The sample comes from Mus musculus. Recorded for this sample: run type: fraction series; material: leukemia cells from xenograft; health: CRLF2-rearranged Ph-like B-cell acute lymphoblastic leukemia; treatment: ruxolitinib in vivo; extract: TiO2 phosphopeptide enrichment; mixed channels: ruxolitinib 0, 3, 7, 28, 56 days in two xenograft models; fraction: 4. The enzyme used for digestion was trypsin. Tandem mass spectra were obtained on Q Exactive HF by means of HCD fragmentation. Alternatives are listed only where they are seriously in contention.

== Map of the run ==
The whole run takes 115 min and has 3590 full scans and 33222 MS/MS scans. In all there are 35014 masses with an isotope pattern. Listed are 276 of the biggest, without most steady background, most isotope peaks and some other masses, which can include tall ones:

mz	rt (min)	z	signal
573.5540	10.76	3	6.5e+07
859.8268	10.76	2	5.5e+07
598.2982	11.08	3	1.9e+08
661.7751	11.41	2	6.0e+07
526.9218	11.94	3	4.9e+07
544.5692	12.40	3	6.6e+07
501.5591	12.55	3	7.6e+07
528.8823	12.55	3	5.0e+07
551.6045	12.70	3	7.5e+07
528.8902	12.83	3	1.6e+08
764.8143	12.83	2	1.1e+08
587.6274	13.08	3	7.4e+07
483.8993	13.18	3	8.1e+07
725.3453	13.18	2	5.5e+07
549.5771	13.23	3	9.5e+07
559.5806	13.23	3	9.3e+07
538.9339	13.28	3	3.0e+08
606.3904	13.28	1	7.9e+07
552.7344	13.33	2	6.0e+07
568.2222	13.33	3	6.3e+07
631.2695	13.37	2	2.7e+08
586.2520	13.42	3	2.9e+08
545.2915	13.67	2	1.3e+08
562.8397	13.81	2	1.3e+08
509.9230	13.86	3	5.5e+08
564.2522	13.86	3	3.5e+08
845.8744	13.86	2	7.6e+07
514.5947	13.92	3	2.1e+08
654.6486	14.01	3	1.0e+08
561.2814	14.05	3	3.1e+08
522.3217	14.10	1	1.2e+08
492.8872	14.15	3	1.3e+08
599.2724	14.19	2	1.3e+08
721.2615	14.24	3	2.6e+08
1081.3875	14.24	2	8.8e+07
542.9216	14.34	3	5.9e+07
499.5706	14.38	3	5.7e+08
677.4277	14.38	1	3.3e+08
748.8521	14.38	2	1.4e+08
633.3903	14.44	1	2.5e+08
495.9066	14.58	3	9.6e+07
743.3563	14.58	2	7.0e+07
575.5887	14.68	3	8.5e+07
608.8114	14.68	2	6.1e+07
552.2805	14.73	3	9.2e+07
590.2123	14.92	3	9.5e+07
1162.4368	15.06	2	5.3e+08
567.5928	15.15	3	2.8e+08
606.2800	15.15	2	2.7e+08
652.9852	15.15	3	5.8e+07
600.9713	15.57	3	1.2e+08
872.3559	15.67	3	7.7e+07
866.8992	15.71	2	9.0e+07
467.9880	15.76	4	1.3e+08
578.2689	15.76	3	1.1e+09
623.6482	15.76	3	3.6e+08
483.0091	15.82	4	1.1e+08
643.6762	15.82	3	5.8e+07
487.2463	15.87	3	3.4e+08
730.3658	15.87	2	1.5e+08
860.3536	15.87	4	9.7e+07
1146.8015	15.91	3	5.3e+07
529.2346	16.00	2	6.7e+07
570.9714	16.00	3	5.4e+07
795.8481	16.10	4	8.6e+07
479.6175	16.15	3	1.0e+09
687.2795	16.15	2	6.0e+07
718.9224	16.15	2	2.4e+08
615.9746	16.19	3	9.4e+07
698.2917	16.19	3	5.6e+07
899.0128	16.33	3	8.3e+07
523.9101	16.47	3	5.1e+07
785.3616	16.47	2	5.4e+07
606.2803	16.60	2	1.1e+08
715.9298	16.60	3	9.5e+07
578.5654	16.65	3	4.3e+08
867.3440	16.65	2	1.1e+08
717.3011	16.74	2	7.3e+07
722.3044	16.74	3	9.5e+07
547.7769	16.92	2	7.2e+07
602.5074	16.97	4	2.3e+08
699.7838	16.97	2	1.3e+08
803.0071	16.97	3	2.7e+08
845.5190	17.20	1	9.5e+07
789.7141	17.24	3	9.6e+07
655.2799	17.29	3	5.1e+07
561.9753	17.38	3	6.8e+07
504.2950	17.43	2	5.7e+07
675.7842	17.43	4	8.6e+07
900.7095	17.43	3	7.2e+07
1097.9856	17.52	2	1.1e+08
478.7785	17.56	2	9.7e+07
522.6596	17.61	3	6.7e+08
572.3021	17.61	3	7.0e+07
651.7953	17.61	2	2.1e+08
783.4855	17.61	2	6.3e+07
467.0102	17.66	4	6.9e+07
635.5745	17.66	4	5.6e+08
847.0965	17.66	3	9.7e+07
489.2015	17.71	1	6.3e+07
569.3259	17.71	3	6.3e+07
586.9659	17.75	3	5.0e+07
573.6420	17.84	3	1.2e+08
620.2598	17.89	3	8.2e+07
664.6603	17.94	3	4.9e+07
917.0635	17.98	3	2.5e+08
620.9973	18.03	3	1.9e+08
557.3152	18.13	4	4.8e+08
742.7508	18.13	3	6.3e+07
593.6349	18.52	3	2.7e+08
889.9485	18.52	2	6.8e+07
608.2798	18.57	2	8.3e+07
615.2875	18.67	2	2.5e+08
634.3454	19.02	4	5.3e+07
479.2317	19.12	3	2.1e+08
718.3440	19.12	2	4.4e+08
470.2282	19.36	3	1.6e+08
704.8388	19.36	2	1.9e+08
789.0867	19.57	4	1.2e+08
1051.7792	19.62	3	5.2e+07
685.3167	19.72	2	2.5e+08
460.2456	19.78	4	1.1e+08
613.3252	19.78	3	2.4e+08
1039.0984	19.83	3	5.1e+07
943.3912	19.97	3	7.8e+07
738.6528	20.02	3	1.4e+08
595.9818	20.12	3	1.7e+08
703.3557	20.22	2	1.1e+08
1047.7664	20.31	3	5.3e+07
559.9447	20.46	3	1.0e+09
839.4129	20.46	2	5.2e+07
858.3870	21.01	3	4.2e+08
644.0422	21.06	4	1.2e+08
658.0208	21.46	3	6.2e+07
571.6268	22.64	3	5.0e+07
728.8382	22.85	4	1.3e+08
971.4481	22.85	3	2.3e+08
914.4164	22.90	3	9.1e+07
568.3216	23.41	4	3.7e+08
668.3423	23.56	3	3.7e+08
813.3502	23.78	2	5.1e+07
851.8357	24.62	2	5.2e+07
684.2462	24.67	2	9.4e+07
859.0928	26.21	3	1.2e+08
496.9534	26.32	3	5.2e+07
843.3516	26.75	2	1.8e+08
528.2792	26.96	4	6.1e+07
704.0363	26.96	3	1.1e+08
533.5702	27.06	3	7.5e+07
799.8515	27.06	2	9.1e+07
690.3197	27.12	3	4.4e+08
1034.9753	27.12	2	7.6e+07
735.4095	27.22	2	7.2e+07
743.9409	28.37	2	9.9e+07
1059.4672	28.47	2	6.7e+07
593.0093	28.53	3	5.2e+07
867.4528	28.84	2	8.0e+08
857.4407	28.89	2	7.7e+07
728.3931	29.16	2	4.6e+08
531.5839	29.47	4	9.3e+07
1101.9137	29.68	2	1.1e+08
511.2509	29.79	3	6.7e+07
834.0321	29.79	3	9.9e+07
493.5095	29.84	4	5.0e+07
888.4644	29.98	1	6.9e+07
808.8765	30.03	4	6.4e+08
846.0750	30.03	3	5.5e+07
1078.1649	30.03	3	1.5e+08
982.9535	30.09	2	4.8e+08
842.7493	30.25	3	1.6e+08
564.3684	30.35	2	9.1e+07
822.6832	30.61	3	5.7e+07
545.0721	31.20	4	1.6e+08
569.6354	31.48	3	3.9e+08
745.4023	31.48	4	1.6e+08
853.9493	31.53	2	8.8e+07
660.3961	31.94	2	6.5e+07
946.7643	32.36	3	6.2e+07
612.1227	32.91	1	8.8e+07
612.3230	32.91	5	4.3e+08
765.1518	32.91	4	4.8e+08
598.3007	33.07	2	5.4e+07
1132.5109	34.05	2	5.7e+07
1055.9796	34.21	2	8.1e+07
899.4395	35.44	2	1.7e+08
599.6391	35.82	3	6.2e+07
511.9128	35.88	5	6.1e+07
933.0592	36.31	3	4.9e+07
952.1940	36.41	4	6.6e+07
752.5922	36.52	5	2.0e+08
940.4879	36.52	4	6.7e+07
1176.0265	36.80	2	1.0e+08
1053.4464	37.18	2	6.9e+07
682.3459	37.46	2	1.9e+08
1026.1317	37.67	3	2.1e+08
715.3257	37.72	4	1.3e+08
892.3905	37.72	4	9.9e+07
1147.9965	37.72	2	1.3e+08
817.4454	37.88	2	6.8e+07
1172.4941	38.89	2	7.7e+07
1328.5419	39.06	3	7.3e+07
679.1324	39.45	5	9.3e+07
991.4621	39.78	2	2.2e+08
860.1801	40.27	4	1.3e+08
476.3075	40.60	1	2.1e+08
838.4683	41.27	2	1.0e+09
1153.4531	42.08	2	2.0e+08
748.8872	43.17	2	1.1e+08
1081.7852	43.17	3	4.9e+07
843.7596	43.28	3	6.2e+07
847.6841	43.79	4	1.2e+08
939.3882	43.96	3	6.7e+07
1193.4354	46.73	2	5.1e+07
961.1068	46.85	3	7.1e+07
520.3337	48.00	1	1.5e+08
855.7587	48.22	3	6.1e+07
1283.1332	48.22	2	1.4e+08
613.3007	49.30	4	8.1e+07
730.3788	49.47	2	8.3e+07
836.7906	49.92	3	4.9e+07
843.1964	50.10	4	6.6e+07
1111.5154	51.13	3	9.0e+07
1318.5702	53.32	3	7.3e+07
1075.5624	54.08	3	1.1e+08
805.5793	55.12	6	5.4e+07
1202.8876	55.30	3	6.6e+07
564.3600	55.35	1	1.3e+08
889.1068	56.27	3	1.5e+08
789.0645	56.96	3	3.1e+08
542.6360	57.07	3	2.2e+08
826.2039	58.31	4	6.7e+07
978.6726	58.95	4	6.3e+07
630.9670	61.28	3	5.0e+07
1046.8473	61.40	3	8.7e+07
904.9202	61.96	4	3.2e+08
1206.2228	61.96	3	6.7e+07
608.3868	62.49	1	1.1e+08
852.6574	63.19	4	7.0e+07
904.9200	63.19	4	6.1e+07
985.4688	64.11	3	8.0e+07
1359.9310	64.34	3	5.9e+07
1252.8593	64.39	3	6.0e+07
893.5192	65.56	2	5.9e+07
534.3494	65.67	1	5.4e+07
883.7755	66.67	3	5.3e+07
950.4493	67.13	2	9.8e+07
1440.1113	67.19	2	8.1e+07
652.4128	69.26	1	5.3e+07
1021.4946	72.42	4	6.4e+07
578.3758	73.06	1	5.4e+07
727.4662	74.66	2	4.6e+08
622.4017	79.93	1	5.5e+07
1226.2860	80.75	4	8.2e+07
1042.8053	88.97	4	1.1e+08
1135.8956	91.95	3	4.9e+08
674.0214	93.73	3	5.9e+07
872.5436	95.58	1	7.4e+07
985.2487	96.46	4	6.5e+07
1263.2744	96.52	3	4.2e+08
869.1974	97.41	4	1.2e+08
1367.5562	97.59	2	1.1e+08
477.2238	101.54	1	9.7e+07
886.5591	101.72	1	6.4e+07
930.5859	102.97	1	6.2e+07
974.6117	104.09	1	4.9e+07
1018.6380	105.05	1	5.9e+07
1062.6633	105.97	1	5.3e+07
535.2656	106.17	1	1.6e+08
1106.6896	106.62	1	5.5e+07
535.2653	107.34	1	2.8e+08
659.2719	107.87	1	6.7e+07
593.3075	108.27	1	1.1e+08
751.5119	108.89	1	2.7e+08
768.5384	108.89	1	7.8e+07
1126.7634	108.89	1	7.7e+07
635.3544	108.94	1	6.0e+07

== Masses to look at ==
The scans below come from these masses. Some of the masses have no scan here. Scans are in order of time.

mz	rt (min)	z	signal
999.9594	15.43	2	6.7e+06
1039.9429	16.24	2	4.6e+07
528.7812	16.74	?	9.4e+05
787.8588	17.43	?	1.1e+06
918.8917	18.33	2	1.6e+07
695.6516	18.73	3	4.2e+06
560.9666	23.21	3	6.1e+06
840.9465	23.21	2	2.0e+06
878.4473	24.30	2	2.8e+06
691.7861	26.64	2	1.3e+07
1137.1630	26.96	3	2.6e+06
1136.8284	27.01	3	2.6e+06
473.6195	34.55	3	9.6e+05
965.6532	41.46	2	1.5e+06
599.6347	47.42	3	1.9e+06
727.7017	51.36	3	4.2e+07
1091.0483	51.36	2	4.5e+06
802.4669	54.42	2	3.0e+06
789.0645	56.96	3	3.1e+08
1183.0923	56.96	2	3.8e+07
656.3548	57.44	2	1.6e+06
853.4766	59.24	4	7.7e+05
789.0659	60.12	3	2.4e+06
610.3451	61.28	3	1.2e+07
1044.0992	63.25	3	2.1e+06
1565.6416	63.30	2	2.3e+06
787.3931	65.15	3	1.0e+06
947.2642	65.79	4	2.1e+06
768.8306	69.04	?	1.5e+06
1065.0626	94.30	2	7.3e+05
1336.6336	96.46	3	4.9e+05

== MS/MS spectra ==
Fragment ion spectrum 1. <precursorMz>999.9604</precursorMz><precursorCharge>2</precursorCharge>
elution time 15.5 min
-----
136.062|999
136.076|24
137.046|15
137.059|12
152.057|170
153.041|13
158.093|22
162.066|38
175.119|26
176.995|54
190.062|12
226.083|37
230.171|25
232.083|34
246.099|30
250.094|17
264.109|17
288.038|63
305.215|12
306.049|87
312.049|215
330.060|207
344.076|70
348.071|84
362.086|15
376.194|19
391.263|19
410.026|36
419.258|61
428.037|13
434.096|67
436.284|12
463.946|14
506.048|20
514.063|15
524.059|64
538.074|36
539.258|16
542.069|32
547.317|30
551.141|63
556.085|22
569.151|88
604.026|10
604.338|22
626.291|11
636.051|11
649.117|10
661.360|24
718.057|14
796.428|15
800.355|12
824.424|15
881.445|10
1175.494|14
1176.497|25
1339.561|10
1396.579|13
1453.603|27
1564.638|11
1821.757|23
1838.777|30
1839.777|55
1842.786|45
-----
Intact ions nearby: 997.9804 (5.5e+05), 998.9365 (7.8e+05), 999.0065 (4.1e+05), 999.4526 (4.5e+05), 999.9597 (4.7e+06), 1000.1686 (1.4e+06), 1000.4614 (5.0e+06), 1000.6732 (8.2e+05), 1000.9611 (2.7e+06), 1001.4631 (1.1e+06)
Peptide: [TMTpro]-NQGGYGGSSSSSSYGSGR
Conf.: 90%
Marked peaks:
b1 419.258
b2 547.317
y1 175.119
b4 661.360
Imm-Y 136.076
b3 604.338
y1-NH3 158.093
y4 376.194
a1 391.263
y5 539.258
a5 796.428
b5 824.424
y13 1175.494
tag ion 305.215
y8 800.355
y6 626.291
b6 881.445

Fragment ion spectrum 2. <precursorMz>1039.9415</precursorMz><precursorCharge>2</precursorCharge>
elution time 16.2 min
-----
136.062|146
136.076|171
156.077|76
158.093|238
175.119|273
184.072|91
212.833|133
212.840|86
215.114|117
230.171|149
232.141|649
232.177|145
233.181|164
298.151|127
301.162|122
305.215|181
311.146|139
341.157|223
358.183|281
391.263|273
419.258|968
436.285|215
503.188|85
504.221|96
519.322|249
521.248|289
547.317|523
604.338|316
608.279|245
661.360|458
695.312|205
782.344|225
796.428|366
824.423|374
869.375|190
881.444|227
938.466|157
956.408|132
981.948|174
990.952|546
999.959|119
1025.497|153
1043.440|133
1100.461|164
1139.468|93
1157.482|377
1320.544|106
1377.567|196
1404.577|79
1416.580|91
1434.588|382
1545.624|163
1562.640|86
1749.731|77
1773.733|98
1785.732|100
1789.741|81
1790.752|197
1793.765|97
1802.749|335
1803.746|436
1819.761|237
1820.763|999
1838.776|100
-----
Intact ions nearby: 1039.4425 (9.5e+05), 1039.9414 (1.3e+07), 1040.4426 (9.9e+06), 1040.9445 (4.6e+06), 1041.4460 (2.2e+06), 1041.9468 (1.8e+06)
Compared with scan 1, this peptide measures about 79.96 Da heavier. The peaks in common include scan 1's b1, b2, b3, b4, b5, b6 and y1.
Peptide: [TMTpro]-NQGGYGGSSSSSSYGS[Phospho]GR
Conf.: 99%
Marked peaks:
b1 419.258
y2 232.141
precursor-H3PO4^2 990.952
b2 547.317
b4 661.360
y16-H3PO4 1434.588
y13-H3PO4 1157.482
b5 824.423
a5 796.428
b3 604.338
y5-H3PO4 521.248
y4-H3PO4 358.183
a1 391.263
y1 175.119
a2 519.322
y6-H3PO4 608.279
y1-NH3 158.093
b6 881.444
y8-H3PO4 782.344
y7-H3PO4 695.312
y15-H3PO4 1377.567
y9-H3PO4 869.375
tag ion 305.215
Imm-Y 136.076
y12-H3PO4 1100.461
b7 938.466
b8 1025.497
y11-H3PO4 1043.440
y10-H3PO4 956.408
y3-H3PO4 301.162
y2-NH3 215.114
y14-H3PO4 1320.544
y17-H3PO4 1562.640

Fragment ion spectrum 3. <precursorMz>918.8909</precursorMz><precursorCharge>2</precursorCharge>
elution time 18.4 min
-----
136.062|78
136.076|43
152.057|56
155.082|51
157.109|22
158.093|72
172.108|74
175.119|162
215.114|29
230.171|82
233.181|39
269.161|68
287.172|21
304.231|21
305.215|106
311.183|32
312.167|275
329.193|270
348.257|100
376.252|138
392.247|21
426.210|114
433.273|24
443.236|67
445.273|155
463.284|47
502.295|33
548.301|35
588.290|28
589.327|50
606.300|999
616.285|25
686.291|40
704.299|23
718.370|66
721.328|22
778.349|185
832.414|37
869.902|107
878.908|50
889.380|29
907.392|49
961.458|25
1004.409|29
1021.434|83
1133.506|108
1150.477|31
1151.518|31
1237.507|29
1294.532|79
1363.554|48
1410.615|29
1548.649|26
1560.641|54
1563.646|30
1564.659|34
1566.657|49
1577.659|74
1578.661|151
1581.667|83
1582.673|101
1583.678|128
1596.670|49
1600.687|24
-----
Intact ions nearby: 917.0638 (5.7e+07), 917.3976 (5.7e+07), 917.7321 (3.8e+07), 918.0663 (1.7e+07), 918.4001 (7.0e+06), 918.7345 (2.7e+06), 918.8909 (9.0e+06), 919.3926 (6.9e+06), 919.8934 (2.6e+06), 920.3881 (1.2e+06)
Peptide: [TMTpro]-AS[Phospho]GSENEGDYNPGR
Conf.: 98%
Marked peaks:
y5 606.300
y3-NH3 312.167
y3 329.193
y7 778.349
y1 175.119
b2-H3PO4 445.273
b1 376.252
y4-NH3 426.210
b9-H3PO4 1133.506
precursor-H3PO4^2 869.902
tag ion 305.215
a1 348.257
y9 1021.434
y12 1294.532
y1-NH3 158.093
y4 443.236
b5-H3PO4 718.370
internal PG 155.082
b4-H3PO4 589.327
y8 907.392
y13-H3PO4 1363.554
Imm-Y 136.076
b6-H3PO4 832.414
b3-H3PO4 502.295
y3-H2O 311.183
y10 1150.477
y8-H2O 889.380
y2-NH3 215.114
y9-NH3 1004.409
y11 1237.507
b11-H3PO4 1410.615
b7-H3PO4 961.458
y6-NH3 704.299
y6 721.328
y1-H2O 157.109

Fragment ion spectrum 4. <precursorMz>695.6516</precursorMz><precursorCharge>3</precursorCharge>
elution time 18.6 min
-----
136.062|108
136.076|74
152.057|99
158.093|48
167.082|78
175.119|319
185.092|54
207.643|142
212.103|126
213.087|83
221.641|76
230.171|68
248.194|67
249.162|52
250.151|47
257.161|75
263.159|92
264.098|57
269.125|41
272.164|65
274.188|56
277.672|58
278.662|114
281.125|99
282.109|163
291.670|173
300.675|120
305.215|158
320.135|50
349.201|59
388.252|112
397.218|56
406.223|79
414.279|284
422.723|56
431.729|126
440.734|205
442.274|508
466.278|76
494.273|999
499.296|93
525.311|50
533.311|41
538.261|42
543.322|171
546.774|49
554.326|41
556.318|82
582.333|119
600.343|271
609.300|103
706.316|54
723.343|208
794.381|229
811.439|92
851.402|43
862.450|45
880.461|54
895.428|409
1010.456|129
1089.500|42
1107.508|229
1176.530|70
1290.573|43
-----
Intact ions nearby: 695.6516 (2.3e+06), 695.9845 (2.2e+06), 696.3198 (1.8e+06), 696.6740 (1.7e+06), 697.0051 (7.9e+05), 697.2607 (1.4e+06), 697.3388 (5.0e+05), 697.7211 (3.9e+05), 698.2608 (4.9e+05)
Peptide: no confident match

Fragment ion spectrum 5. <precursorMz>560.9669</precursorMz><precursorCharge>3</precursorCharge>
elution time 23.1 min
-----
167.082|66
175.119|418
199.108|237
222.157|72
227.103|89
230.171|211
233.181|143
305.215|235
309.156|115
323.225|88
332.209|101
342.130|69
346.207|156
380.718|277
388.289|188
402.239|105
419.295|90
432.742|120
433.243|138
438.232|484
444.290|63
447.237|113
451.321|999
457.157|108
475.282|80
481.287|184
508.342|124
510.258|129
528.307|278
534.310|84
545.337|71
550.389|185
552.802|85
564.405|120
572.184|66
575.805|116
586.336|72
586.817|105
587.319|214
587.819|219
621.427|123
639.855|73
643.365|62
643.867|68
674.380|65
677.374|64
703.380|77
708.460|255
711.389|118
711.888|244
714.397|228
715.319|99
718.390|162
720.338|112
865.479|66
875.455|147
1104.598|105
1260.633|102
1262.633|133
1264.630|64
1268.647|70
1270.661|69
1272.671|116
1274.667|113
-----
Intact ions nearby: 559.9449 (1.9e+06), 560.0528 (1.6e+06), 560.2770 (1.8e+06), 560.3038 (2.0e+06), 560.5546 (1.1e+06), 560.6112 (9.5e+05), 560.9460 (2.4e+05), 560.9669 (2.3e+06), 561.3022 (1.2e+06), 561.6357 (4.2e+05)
Peptide: [TMTpro]-RTES[Phospho]DSGLK[TMTpro]
Conf.: 99%
Marked peaks:
y1 451.321
b5-H3PO4^2 438.232
precursor-H3PO4^3 528.307
b4-H3PO4^2 380.718
y4 708.460
tag ion 305.215
b3^2 346.207
b5-H3PO4 875.455
b7-H3PO4^2 510.258
y3 621.427
y2 564.405
b2-NH3 545.337
b3-NH3 674.380

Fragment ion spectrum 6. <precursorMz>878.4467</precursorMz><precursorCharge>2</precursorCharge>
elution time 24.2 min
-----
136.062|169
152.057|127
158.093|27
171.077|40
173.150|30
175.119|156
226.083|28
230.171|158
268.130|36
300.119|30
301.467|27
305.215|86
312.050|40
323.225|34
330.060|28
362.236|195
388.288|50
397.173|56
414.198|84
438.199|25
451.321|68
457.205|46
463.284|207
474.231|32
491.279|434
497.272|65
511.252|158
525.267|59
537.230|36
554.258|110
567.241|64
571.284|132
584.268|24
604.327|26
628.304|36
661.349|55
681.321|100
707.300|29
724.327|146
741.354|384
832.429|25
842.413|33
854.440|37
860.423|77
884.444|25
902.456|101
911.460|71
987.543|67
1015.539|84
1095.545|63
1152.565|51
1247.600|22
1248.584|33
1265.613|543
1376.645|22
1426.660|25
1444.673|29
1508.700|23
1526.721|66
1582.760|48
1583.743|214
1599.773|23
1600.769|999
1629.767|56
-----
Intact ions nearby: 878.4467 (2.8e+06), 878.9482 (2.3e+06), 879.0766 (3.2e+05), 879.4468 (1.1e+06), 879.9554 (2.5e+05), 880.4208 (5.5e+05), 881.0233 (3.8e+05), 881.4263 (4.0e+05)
Peptide: [TMTpro]-GEP[Oxidation]GPSGLP[Oxidation]GPP[Oxidation]GER
Conf.: 75%
Marked peaks:
y13 1265.613
b2 491.279
y7 741.354
a2 463.284
b1 362.236
y1 175.119
y7-NH3 724.327
y5 571.284
y5-NH3 554.258
b7 902.456
tag ion 305.215
b8 1015.539
y9 911.460
a8 987.543
internal P[Oxidation]GPP[Oxidation]GE 567.241
y11 1095.545
internal P[Oxidation]GPSGL 525.267
internal EP[Oxidation]GP 397.173
b4 661.349
y12 1152.565
y4-NH3 457.205
internal P[Oxidation]G 171.077
y8 854.440
y6 628.304
internal P[Oxidation]GP 268.130
y13-NH3 1248.584
y4 474.231
internal EP[Oxidation]G 300.119
y1-NH3 158.093
b3 604.327
internal P[Oxidation]GPP[Oxidation]G 438.199
b7-H2O 884.444
y14-H2O 1376.645
y13-H2O 1247.600

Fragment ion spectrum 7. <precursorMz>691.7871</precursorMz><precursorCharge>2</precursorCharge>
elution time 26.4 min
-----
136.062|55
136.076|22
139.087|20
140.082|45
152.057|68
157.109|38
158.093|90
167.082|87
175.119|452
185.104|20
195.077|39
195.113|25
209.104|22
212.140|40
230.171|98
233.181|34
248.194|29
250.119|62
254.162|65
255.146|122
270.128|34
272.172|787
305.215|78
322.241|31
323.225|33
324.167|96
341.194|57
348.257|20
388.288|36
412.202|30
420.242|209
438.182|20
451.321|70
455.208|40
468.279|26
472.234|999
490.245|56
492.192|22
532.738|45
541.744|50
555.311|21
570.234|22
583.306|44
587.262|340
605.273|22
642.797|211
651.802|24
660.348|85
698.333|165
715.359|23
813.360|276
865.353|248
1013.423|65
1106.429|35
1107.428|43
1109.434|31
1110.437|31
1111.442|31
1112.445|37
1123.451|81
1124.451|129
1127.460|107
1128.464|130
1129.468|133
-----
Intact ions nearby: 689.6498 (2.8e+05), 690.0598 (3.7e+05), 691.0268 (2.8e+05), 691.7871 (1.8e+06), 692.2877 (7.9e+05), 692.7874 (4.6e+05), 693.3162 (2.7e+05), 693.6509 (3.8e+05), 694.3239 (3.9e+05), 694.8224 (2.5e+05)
Peptide: [TMTpro]-DYDDMS[Phospho]PR
Conf.: 99%
Marked peaks:
y4-H3PO4 472.234
y2 272.172
y1 175.119
y5-H3PO4 587.262
b4 813.360
y7-H3PO4 865.353
precursor-H3PO4^2 642.797
b1 420.242
b3 698.333
y2-NH3 255.146
y1-NH3 158.093
tag ion 305.215
b6-H3PO4 1013.423
y2-H2O 254.162
y3-H3PO4 341.194
b2 583.306
y1-H2O 157.109
Imm-Y 136.076
a2 555.311

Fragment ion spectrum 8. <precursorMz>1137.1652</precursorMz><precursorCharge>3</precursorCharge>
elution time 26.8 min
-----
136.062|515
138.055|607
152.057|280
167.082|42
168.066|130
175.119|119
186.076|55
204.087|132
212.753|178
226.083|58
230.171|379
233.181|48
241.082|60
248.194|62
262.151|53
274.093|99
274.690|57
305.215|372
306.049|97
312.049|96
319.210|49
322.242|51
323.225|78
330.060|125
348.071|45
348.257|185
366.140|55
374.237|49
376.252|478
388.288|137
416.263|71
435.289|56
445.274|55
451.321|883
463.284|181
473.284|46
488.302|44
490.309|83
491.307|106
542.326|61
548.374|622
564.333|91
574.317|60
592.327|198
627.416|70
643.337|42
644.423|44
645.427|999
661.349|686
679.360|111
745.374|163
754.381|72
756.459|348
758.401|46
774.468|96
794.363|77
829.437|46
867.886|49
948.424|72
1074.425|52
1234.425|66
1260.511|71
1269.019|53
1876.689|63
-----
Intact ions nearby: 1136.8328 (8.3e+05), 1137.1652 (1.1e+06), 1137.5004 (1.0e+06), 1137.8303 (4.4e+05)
Peptide: [TMTpro]-ASES[Phospho]PAGGGSSEC[Carbamidomethyl]RDGEEEENDEPPK[TMTpro] with an M+1 precursor
Conf.: 85%
Next best: [TMTpro]-ASESPAGGGS[Phospho]SEC[Carbamidomethyl]RDGEEEENDEPPK[TMTpro] with an M+1 precursor [5%]
The fragments leave the site open.
Marked peaks (best match):
y3 645.427
y1 451.321
b4-H3PO4 661.349
y2 548.374
b1 376.252
tag ion 305.215
y4-H2O 756.459
b3 592.327
a1 348.257
b2 463.284
y4 774.468
a3 564.333
y3-H2O 627.416
b3-H2O 574.317
y2^2 274.690
a2 435.289
b2-H2O 445.274
b22-H3PO4^2 1269.019
b18^2 1074.425
b15-H3PO4^2 867.886
b6-H3PO4 829.437
b5-H3PO4 758.401

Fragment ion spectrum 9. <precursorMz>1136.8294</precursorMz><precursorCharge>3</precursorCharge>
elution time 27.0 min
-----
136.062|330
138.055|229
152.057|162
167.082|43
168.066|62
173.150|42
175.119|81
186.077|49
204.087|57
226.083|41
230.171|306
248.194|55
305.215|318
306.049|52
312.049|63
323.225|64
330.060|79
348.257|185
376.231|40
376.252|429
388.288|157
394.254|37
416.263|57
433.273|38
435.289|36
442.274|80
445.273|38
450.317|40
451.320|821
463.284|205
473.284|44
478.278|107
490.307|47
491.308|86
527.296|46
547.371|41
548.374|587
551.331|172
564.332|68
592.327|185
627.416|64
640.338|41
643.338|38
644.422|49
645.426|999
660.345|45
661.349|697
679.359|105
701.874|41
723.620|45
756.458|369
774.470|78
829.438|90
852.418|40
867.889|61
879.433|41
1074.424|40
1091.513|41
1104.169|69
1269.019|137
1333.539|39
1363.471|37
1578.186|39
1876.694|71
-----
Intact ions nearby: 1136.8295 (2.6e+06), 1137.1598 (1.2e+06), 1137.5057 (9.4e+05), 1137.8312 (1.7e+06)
Peptide: [TMTpro]-ASES[Phospho]PAGGGSSEC[Carbamidomethyl]RDGEEEENDEPPK[TMTpro]
Conf.: 70%
Next best: [TMTpro]-ASESPAGGGS[Phospho]SEC[Carbamidomethyl]RDGEEEENDEPPK[TMTpro] [10%]; [TMTpro]-ASESPAGGGSS[Phospho]EC[Carbamidomethyl]RDGEEEENDEPPK[TMTpro] [10%]
The fragments leave the site open.
Marked peaks (best match):
y3 645.426
y1 451.320
b4-H3PO4 661.349
y2 548.374
b1 376.252
y4-H2O 756.458
tag ion 305.215
b2 463.284
a1 348.257
b3 592.327
b22-H3PO4^2 1269.019
b6-H3PO4 829.438
y4 774.470
precursor-H3PO4^3 1104.169
a3 564.332
y3-H2O 627.416
b15-H3PO4^2 867.889
b18^2 1074.424
b23-H3PO4^2 1333.539
b2-H2O 445.273
a2 435.289

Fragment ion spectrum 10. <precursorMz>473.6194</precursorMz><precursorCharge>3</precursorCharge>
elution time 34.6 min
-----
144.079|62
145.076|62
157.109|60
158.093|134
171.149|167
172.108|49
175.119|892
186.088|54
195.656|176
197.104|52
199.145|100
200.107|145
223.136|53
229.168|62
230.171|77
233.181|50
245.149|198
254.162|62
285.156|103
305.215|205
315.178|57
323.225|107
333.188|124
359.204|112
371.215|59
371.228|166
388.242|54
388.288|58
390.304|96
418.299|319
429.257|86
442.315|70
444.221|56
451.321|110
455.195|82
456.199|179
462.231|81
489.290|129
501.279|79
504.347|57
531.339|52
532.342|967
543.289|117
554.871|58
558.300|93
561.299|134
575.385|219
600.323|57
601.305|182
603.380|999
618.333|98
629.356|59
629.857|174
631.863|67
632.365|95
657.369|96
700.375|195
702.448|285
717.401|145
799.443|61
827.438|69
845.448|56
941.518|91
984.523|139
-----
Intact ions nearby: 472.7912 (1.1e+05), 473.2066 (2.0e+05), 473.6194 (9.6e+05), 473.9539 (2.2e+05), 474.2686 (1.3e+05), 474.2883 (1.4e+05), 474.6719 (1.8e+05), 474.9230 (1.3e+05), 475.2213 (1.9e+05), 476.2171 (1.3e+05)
Peptide: [TMTpro]-INAVVETGRR
Conf.: 99%
Marked peaks:
b3 603.380
b2 532.342
y1 175.119
b1 418.299
b4 702.448
a3 575.385
tag ion 305.215
y4^2 245.149
y6-NH3 700.375
y5-NH3 601.305
internal VV-CO 171.149
y6 717.401
y9-NH3 984.523
y1-NH3 158.093
y4 489.290
y6^2 359.204
internal NAV 285.156
internal VV 199.145
y5 618.333
a1 390.304
y9^2 501.279
y7-NH3 799.443
y1-H2O 157.109
y3-NH3 371.215
a2 504.347
internal TGR 315.178
y5-H2O 600.323
internal ETGR 444.221
internal NA 186.088
y3 388.242

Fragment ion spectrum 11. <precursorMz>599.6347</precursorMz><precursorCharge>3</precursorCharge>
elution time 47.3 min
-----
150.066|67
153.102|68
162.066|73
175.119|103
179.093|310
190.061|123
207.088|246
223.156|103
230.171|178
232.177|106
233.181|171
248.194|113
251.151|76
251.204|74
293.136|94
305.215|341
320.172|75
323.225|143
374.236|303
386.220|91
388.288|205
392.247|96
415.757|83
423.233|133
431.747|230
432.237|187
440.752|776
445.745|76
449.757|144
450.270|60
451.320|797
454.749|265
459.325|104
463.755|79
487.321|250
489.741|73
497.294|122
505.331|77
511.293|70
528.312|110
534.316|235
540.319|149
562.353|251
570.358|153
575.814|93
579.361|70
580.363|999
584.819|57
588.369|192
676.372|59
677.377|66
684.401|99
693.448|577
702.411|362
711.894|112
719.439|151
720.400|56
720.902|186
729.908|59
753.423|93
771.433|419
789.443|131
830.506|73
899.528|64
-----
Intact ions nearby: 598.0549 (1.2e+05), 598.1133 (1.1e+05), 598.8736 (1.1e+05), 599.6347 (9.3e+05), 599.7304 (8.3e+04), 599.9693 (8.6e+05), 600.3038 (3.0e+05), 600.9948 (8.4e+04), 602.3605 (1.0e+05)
Peptide: [TMTpro]-SLT[Phospho]NS[Phospho]HLEK[TMTpro]
Conf.: 98%
Marked peaks:
y2 580.363
y1 451.320
y3 693.448
b4-H3PO4 702.411
tag ion 305.215
y2-H2O 562.353
b2-H2O 487.321
b3-H3PO4 588.369
b1 392.247
y4^2 415.757
b2 505.331
y4 830.506
y5-H3PO4 899.528
y5-H3PO4^2 450.270

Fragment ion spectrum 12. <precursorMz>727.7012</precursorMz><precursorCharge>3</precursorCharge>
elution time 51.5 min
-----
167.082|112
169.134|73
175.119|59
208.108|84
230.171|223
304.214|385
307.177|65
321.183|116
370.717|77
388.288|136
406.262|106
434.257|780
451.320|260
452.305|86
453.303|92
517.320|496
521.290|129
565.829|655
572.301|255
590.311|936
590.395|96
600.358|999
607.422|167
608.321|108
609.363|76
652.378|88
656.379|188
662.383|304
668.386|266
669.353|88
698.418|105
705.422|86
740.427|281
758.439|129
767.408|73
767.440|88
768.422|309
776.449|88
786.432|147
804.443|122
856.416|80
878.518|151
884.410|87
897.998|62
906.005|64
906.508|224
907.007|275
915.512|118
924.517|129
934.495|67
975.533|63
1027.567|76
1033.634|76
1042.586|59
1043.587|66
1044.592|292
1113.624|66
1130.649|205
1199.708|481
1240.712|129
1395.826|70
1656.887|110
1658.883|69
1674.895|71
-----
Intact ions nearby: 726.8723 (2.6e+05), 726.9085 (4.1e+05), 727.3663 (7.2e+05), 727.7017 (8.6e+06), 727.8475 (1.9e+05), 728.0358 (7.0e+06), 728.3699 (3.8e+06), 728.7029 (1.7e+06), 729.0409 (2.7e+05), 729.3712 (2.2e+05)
Peptide: [TMTpro]-ESS[Phospho]PVPS[Phospho]PTLDRK[TMTpro]
Conf.: 99%
Marked peaks:
y8-H3PO4^2 600.358
b3-H3PO4 590.311
b1 434.257
y6^2 517.320
y8-H3PO4 1199.708
y2^2 304.214
y1 451.320
y2 607.422
b5-H3PO4 786.432
b2 521.290
a1 406.262
y10-H3PO4^2 698.418
y2-NH3 590.395
b5 884.410
y3-NH3 705.422
a5 856.416
y6 1033.634
y10-H3PO4 1395.826

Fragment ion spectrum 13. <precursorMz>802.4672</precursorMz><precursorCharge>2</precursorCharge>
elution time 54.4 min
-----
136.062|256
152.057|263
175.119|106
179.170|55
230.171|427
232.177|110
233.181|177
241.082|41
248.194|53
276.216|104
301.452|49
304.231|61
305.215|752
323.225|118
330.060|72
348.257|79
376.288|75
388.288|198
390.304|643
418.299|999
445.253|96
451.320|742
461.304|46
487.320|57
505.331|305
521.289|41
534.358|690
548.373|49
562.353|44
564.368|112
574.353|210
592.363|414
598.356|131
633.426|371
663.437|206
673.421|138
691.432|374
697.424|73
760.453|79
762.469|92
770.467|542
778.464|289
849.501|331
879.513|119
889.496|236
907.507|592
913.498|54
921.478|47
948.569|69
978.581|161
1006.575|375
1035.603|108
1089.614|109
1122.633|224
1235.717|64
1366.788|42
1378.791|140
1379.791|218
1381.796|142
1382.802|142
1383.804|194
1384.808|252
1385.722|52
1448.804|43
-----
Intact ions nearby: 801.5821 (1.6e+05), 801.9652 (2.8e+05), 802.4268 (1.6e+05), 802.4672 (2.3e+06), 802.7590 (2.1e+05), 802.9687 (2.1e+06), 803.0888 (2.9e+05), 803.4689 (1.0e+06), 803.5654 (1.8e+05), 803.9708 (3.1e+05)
Peptide: [TMTpro]-ISSVSEVM[Oxidation]K[TMTpro]
Conf.: 99%
Marked peaks:
b1 418.299
tag ion 305.215
y1 451.320
y2-CH4SO 534.358
a1 390.304
b6 907.507
precursor-CH4SO^2 770.467
b3 592.363
b7 1006.575
b4 691.432
y3-CH4SO 633.426
y5-CH4SO 849.501
b2 505.331
b5 778.464
b6-H2O 889.496
y8-CH4SO 1122.633
b3-H2O 574.353
a4 663.437
a7 978.581
b4-H2O 673.421
y2 598.356
a6 879.513
a3 564.368
b8-CH4SO 1089.614
y7-CH4SO 1035.603
y4-CH4SO 762.469
b5-H2O 760.453
y3 697.424
y6-CH4SO 948.569
b2-H2O 487.320
y5 913.498

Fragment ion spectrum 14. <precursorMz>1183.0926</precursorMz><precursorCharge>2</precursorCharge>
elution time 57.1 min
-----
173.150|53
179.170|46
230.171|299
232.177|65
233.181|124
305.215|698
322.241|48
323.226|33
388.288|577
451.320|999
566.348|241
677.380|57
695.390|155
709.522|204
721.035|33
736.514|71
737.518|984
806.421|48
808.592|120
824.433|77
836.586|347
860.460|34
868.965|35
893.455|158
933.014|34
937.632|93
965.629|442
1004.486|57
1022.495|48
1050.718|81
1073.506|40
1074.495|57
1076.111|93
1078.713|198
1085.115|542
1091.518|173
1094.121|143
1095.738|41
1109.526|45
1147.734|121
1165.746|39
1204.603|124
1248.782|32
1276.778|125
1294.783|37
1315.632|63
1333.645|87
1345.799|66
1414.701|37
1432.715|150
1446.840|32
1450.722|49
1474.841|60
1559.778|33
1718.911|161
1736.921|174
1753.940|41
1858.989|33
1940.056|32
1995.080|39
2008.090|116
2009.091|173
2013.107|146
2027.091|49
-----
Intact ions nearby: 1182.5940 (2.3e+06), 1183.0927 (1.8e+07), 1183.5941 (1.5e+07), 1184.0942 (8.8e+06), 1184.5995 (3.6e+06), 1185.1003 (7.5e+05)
Peptide: [TMTpro]-K[TMTpro]VELS[Phospho]ES[Phospho]EEDK[TMTpro]
Conf.: 99%
Marked peaks:
y1 451.320
b1 737.518
tag ion 305.215
b3 965.629
b2 836.586
y2 566.348
a1 709.522
b4 1078.713
y5-H3PO4 893.455
y3 695.390
b6-H3PO4 1276.778
b5-H3PO4 1147.734
a2 808.592
a3 937.632
a4 1050.718
y4 824.433
y3-H2O 677.380
y6-H3PO4 1022.495
y4-H2O 806.421

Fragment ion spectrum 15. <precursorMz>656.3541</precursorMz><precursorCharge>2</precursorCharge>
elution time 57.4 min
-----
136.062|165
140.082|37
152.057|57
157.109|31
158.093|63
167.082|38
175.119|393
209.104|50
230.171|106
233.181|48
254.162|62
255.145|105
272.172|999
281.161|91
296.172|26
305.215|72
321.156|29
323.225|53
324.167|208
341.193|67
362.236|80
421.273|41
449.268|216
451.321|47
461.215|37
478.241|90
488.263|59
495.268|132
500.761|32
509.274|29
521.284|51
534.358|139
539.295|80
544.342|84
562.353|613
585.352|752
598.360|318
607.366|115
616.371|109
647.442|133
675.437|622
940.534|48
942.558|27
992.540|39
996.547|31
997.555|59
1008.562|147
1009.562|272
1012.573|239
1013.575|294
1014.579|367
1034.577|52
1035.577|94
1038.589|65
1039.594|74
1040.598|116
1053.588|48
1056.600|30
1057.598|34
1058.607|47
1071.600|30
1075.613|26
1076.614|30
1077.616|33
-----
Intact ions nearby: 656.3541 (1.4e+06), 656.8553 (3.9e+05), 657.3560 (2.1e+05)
Peptide: [TMTpro]-GSLLPTS[Phospho]PR
Conf.: 85%
Marked peaks:
y2 272.172
b4 675.437
b3 562.353
y1 175.119
b2 449.268
a3 534.358
a4 647.442
precursor-H3PO4^2 607.366
y2-NH3 255.145
b3-H2O 544.342
b1 362.236
y5-H3PO4 539.295
tag ion 305.215
y3-H3PO4 341.193
y1-NH3 158.093
y2-H2O 254.162
a2 421.273
y1-H2O 157.109
b7-H3PO4 942.558

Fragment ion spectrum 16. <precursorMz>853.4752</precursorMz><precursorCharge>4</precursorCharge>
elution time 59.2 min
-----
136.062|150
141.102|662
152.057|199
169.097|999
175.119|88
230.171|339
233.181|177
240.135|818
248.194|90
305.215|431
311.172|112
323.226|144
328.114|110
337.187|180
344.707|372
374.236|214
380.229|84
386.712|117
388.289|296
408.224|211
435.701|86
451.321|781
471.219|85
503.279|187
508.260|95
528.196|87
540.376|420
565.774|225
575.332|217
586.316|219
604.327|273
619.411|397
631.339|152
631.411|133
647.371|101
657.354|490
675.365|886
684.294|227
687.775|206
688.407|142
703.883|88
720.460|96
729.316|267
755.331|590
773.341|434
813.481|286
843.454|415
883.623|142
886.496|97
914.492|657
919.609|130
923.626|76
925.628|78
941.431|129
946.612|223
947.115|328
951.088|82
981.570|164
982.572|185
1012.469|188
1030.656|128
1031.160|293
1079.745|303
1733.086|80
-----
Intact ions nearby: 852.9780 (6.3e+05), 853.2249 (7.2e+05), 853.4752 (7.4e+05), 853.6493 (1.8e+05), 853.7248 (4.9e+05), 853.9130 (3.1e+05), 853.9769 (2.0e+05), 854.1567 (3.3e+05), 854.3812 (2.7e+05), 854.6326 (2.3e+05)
Peptide: [TMTpro]-S[Phospho]ETAPAAPAAPAPAEK[TMTpro]T[Phospho]PVK[TMTpro]K[TMTpro] with an M+2 precursor
Conf.: 99%
Marked peaks:
b4-H3PO4 675.365
internal APA 240.135
y1 451.321
b7-H3PO4 914.492
b4-H2O 755.331
b4 773.341
tag ion 305.215
y4^2 540.376
b6-H3PO4 843.454
y9-H3PO4^2 M+1 947.115
y4 1079.745
y11-H3PO4^2 M+1 1031.160
b3-H3PO4 604.327
b3-H2O 684.294
y9-H3PO4^2 946.612
internal PAAPA 408.224
b7 1012.469
b2-H3PO4 503.279
internal PAAP 337.187
y2 883.623
b6 941.431
y11-H3PO4^2 1030.656
internal APAA 311.172

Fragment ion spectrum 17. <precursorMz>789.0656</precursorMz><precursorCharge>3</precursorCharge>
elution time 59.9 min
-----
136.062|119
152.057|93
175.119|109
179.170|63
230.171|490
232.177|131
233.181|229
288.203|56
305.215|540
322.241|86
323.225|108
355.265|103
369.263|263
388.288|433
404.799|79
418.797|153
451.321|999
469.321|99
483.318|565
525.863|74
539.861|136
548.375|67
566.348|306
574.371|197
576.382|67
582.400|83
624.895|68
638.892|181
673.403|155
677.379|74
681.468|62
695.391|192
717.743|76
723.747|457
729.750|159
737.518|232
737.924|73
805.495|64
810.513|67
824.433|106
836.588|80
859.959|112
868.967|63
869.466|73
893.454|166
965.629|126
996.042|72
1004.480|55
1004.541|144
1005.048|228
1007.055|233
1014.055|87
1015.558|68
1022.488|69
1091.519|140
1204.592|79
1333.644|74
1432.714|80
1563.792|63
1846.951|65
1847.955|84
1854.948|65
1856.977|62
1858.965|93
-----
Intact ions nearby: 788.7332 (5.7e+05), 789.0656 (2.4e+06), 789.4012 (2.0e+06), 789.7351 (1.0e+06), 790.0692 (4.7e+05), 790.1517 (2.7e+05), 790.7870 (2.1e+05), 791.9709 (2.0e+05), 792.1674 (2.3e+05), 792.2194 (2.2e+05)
Same neutral mass as scan 14, in a different charge state, but 3 min later. The peaks in common include scan 14's b1, b2, b3, y1, y2, y3 and y4.
Peptide: [TMTpro]-K[TMTpro]VELS[Phospho]ES[Phospho]EEDK[TMTpro]
Conf.: 99%
Marked peaks:
y1 451.321
b3^2 483.318
tag ion 305.215
y2 566.348
b1^2 369.263
b1 737.518
b5-H3PO4^2 574.371
y3 695.391
b6-H3PO4^2 638.892
y5-H3PO4 893.454
b2^2 418.797
b4^2 539.861
b3 965.629
y4 824.433
b2 836.588
y3-H2O 677.379

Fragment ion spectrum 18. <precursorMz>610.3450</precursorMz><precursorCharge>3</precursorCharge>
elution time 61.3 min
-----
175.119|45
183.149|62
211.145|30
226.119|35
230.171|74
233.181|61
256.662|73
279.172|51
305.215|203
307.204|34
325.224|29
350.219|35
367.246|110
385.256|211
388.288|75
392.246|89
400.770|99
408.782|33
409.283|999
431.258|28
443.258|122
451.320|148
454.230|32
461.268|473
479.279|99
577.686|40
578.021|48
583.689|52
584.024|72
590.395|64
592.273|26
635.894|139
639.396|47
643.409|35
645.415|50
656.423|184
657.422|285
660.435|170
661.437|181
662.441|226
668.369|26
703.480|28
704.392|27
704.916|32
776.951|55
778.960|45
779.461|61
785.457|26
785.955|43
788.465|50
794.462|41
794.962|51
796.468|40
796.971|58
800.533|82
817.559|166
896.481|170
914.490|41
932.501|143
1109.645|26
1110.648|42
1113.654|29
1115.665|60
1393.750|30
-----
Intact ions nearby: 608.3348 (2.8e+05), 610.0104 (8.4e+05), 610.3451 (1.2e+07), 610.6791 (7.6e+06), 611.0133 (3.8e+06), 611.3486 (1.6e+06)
Peptide: [TMTpro]-SS[Phospho]PQLDPLRK[TMTpro]
Conf.: 90%
Marked peaks:
y4^2 409.283
b2-H3PO4 461.268
tag ion 305.215
y4 817.559
y1 451.320
y8^2 635.894
internal PLR 367.246
y4-NH3^2 400.770
b1 392.246
y4-NH3 800.533
y2-NH3 590.395
precursor-H3PO4^3 M+1 578.021
b6-H3PO4 914.490
precursor-H3PO4^3 577.686
internal PQLD 454.230
y3-NH3 703.480

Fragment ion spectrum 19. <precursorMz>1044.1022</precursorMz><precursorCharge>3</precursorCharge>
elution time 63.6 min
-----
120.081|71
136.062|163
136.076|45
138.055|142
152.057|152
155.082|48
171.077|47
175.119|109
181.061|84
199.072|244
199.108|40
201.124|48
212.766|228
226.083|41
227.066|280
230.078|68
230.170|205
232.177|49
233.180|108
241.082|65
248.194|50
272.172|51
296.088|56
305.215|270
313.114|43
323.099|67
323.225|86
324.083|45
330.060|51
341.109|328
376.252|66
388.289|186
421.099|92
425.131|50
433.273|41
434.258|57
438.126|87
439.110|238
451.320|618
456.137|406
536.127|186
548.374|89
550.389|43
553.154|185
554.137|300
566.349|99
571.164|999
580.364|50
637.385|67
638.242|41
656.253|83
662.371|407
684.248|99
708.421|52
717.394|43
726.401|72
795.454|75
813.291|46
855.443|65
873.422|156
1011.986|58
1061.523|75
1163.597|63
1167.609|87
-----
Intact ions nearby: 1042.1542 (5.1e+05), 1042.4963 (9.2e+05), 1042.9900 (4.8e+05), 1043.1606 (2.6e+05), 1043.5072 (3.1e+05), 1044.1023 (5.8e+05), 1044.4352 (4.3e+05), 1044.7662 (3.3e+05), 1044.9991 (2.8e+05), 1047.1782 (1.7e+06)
Peptide: [Acetyl]-S[Phospho]DNDDIEVES[Phospho]DEEQPRFQSAADK[TMTpro]
Conf.: 99%
Marked peaks:
b5-H3PO4 571.164
y1 451.320
y9^2 662.371
b4-H3PO4 456.137
b3-H3PO4 341.109
b2-H3PO4 227.066
tag ion 305.215
b6-H3PO4 684.248
y2 566.349
y5 795.454
y16-H3PO4^2 1061.523
y10^2 726.401
Imm-F 120.081
internal DN 230.078
y3 637.385
y12^2 855.443
y15-H3PO4^2 1011.986
y4 708.421
b7-H3PO4 813.291
y10-H2O^2 717.394

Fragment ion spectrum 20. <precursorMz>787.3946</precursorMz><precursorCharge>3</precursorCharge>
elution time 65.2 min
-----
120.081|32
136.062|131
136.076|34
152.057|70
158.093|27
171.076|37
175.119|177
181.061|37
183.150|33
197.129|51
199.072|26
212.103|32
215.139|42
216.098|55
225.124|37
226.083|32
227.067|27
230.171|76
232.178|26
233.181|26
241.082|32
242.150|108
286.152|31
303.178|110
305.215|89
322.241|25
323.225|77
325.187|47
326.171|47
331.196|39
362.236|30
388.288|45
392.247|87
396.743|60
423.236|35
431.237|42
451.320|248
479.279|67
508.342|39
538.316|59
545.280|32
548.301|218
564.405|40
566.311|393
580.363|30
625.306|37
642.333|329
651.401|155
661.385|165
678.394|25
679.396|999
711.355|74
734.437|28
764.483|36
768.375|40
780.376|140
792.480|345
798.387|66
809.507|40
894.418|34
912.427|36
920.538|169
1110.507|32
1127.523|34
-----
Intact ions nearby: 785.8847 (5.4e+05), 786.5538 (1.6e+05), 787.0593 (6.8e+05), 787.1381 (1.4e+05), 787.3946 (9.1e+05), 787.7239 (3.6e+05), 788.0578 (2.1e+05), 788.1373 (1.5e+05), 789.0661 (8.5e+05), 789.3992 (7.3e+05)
Peptide: [TMTpro]-SSSLIQLTSQNSS[Phospho]PNQQR with an M+1 precursor
Conf.: 95%
Marked peaks:
b4 679.396
b3 566.311
b5 792.480
y5 642.333
b3-H2O 548.301
y1 175.119
b6 920.538
b4-H2O 661.385
a4 651.401
y2 303.178
internal IQ 242.150
tag ion 305.215
b1 392.247
y6-H3PO4 711.355
b2 479.279
y7-H3PO4 798.387
a3 538.316
internal SQ 216.098
internal LT-H2O 197.129
y3 431.237
internal LT 215.139
y5-NH3 625.306
y8-H3PO4 912.427
a5 764.483
y10-H3PO4 1127.523
y4 545.280
internal PN 212.103
y2-NH3 286.152
y1-NH3 158.093

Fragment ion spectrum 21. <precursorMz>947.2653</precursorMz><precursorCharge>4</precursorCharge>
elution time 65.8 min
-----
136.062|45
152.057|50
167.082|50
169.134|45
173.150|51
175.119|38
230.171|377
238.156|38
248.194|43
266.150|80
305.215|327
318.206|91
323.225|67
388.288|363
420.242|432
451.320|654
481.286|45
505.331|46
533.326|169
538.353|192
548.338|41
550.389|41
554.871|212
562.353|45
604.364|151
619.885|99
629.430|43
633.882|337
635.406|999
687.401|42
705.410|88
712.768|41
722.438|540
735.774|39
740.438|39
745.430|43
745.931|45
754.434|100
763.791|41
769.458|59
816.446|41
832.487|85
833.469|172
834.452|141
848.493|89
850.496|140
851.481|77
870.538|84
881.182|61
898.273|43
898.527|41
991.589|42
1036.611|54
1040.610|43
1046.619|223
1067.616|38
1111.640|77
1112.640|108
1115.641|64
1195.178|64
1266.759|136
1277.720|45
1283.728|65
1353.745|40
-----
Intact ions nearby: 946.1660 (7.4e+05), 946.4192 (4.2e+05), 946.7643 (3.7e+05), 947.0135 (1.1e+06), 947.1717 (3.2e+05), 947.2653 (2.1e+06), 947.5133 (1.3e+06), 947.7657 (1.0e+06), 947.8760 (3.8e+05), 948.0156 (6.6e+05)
Peptide: [TMTpro]-DIATEK[TMTpro]PGS[Phospho]PVK[TMTpro]STPAS[Phospho]PVQSPSK[TMTpro] with an M+1 precursor
Conf.: 60%
Next best: [TMTpro]-DIATEK[TMTpro]PGSPVK[TMTpro]ST[Phospho]PAS[Phospho]PVQSPSK[TMTpro] with an M+1 precursor [25%]; [TMTpro]-DIATEK[TMTpro]PGSPVK[TMTpro]S[Phospho]TPAS[Phospho]PVQSPSK[TMTpro] with an M+1 precursor [10%]
The fragments leave the site open.
Marked peaks (best match):
y3 635.406
y1 451.320
y4 722.438
b1 420.242
b6^2 633.882
tag ion 305.215
y7 1046.619
y2 538.353
y5-NH3 833.469
b2 533.326
b3 604.364
b5 834.452
y5 850.496
b6 1266.759
y3^2 318.206
b4 705.410
y5-H2O 832.487
y10-H3PO4 1283.728
y8-H3PO4 1115.641
a2 505.331
b16-H2O^2 1277.720
b9-H3PO4^2 M+1 745.931
internal EK[TMTpro] 562.353
internal PVK[TMTpro] 629.430
b9-H3PO4^2 745.430
b4-H2O 687.401
b5-H2O 816.446

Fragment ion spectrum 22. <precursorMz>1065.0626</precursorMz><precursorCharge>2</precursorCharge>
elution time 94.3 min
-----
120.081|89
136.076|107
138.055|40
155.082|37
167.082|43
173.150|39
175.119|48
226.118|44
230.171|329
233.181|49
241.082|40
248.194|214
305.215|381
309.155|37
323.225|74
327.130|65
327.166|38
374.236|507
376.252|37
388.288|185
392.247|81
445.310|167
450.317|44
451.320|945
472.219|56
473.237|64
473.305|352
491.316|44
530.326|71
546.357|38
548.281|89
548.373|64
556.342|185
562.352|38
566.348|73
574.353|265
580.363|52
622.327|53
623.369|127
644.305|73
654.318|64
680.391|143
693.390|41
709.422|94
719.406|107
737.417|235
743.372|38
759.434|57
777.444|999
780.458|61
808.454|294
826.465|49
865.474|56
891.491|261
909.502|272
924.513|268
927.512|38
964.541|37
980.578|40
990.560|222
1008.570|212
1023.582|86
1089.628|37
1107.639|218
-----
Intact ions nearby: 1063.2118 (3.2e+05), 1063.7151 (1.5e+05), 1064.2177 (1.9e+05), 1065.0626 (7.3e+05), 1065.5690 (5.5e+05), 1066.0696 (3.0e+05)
Peptide: [TMTpro]-S[Phospho]VTYATVVFPGGDK[TMTpro]
Conf.: 85%
Next best: [TMTpro]-SVT[Phospho]YATVVFPGGDK[TMTpro] [15%]
The fragments leave the site open.
Marked peaks (best match):
y5 777.444
y1 451.320
tag ion 305.215
b2-H3PO4 473.305
b5-H3PO4 808.454
b6-H3PO4 909.502
y6 924.513
b3-H3PO4 574.353
b4-H3PO4 737.417
b8-H3PO4 1107.639
b7-H3PO4 1008.570
y4 680.391
y3 623.369
Imm-Y 136.076
Imm-F 120.081
y7 1023.582
y2 566.348
internal PGGD 327.130
b3-H2O 654.318
y5-H2O 759.434
internal PG 155.082

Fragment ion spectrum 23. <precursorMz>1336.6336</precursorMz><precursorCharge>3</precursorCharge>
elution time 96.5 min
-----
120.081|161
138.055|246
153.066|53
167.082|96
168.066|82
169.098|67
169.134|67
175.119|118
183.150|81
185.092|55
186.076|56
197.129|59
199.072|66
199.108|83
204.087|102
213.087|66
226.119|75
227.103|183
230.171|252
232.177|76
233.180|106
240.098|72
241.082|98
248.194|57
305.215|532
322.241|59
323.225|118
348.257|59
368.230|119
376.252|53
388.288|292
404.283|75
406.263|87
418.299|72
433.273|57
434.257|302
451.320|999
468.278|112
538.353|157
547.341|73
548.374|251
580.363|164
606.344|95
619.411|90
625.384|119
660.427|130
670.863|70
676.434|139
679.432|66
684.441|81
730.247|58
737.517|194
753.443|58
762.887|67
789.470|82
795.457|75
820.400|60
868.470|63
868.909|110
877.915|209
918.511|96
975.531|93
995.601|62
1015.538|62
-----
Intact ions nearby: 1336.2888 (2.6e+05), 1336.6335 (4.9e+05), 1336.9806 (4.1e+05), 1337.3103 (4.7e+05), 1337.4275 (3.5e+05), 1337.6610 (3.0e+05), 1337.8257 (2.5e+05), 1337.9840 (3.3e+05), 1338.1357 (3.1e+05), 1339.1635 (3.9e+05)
Peptide: [TMTpro]-ELLEEGPQVQPSSEPEVS[Phospho]STQEDLFDQSSK[TMTpro]
Conf.: 20%
Next best: [TMTpro]-ELLEEGPQVQPS[Phospho]SEPEVSSTQEDLFDQSSK[TMTpro] [20%]; [TMTpro]-ELLEEGPQVQPSS[Phospho]EPEVSSTQEDLFDQSSK[TMTpro] [20%]; [TMTpro]-ELLEEGPQVQPSSEPEVSS[Phospho]TQEDLFDQSSK[TMTpro] [20%]
The fragments leave the site open.
Marked peaks (best match):
y1 451.320
tag ion 305.215
b1 434.257
Imm-F 120.081
y2 538.353
b3 660.427
y3 625.384
b5 918.511
b6 975.531
a1 406.263
b4 789.470
b2 547.341
y5 868.470
y6 1015.538
y4 753.443

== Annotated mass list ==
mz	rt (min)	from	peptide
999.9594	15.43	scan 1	[TMTpro]-NQGGYGGSSSSSSYGSGR
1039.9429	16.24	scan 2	[TMTpro]-NQGGYGGSSSSSSYGS[Phospho]GR
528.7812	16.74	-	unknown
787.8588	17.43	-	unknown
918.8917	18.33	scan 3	[TMTpro]-AS[Phospho]GSENEGDYNPGR
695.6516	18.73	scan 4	unknown
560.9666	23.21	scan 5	[TMTpro]-RTES[Phospho]DSGLK[TMTpro]
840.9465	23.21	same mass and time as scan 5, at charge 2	[TMTpro]-RTES[Phospho]DSGLK[TMTpro]
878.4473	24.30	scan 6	[TMTpro]-GEP[Oxidation]GPSGLP[Oxidation]GPP[Oxidation]GER (uncertain)
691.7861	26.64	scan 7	[TMTpro]-DYDDMS[Phospho]PR
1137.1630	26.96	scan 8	[TMTpro]-ASES[Phospho]PAGGGSSEC[Carbamidomethyl]RDGEEEENDEPPK[TMTpro] with an M+1 precursor (site uncertain)
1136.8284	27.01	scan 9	[TMTpro]-ASES[Phospho]PAGGGSSEC[Carbamidomethyl]RDGEEEENDEPPK[TMTpro] (site uncertain)
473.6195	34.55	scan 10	[TMTpro]-INAVVETGRR
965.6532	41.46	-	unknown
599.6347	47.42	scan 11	[TMTpro]-SLT[Phospho]NS[Phospho]HLEK[TMTpro]
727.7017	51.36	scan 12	[TMTpro]-ESS[Phospho]PVPS[Phospho]PTLDRK[TMTpro]
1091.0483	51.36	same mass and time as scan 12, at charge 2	[TMTpro]-ESS[Phospho]PVPS[Phospho]PTLDRK[TMTpro]
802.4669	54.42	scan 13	[TMTpro]-ISSVSEVM[Oxidation]K[TMTpro]
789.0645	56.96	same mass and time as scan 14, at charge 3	[TMTpro]-K[TMTpro]VELS[Phospho]ES[Phospho]EEDK[TMTpro]
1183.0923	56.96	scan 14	[TMTpro]-K[TMTpro]VELS[Phospho]ES[Phospho]EEDK[TMTpro]
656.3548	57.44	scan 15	[TMTpro]-GSLLPTS[Phospho]PR
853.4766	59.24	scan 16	[TMTpro]-S[Phospho]ETAPAAPAAPAPAEK[TMTpro]T[Phospho]PVK[TMTpro]K[TMTpro] with an M+2 precursor
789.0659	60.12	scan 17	[TMTpro]-K[TMTpro]VELS[Phospho]ES[Phospho]EEDK[TMTpro]
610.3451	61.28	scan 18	[TMTpro]-SS[Phospho]PQLDPLRK[TMTpro]
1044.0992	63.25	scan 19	[Acetyl]-S[Phospho]DNDDIEVES[Phospho]DEEQPRFQSAADK[TMTpro]
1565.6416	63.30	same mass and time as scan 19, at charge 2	[Acetyl]-S[Phospho]DNDDIEVES[Phospho]DEEQPRFQSAADK[TMTpro]
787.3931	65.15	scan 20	[TMTpro]-SSSLIQLTSQNSS[Phospho]PNQQR with an M+1 precursor
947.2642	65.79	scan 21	[TMTpro]-DIATEK[TMTpro]PGS[Phospho]PVK[TMTpro]STPAS[Phospho]PVQSPSK[TMTpro] with an M+1 precursor (site uncertain)
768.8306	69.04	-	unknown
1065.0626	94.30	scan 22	[TMTpro]-S[Phospho]VTYATVVFPGGDK[TMTpro] (site uncertain)
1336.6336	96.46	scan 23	[TMTpro]-ELLEEGPQVQPSSEPEVS[Phospho]STQEDLFDQSSK[TMTpro] (only a guess)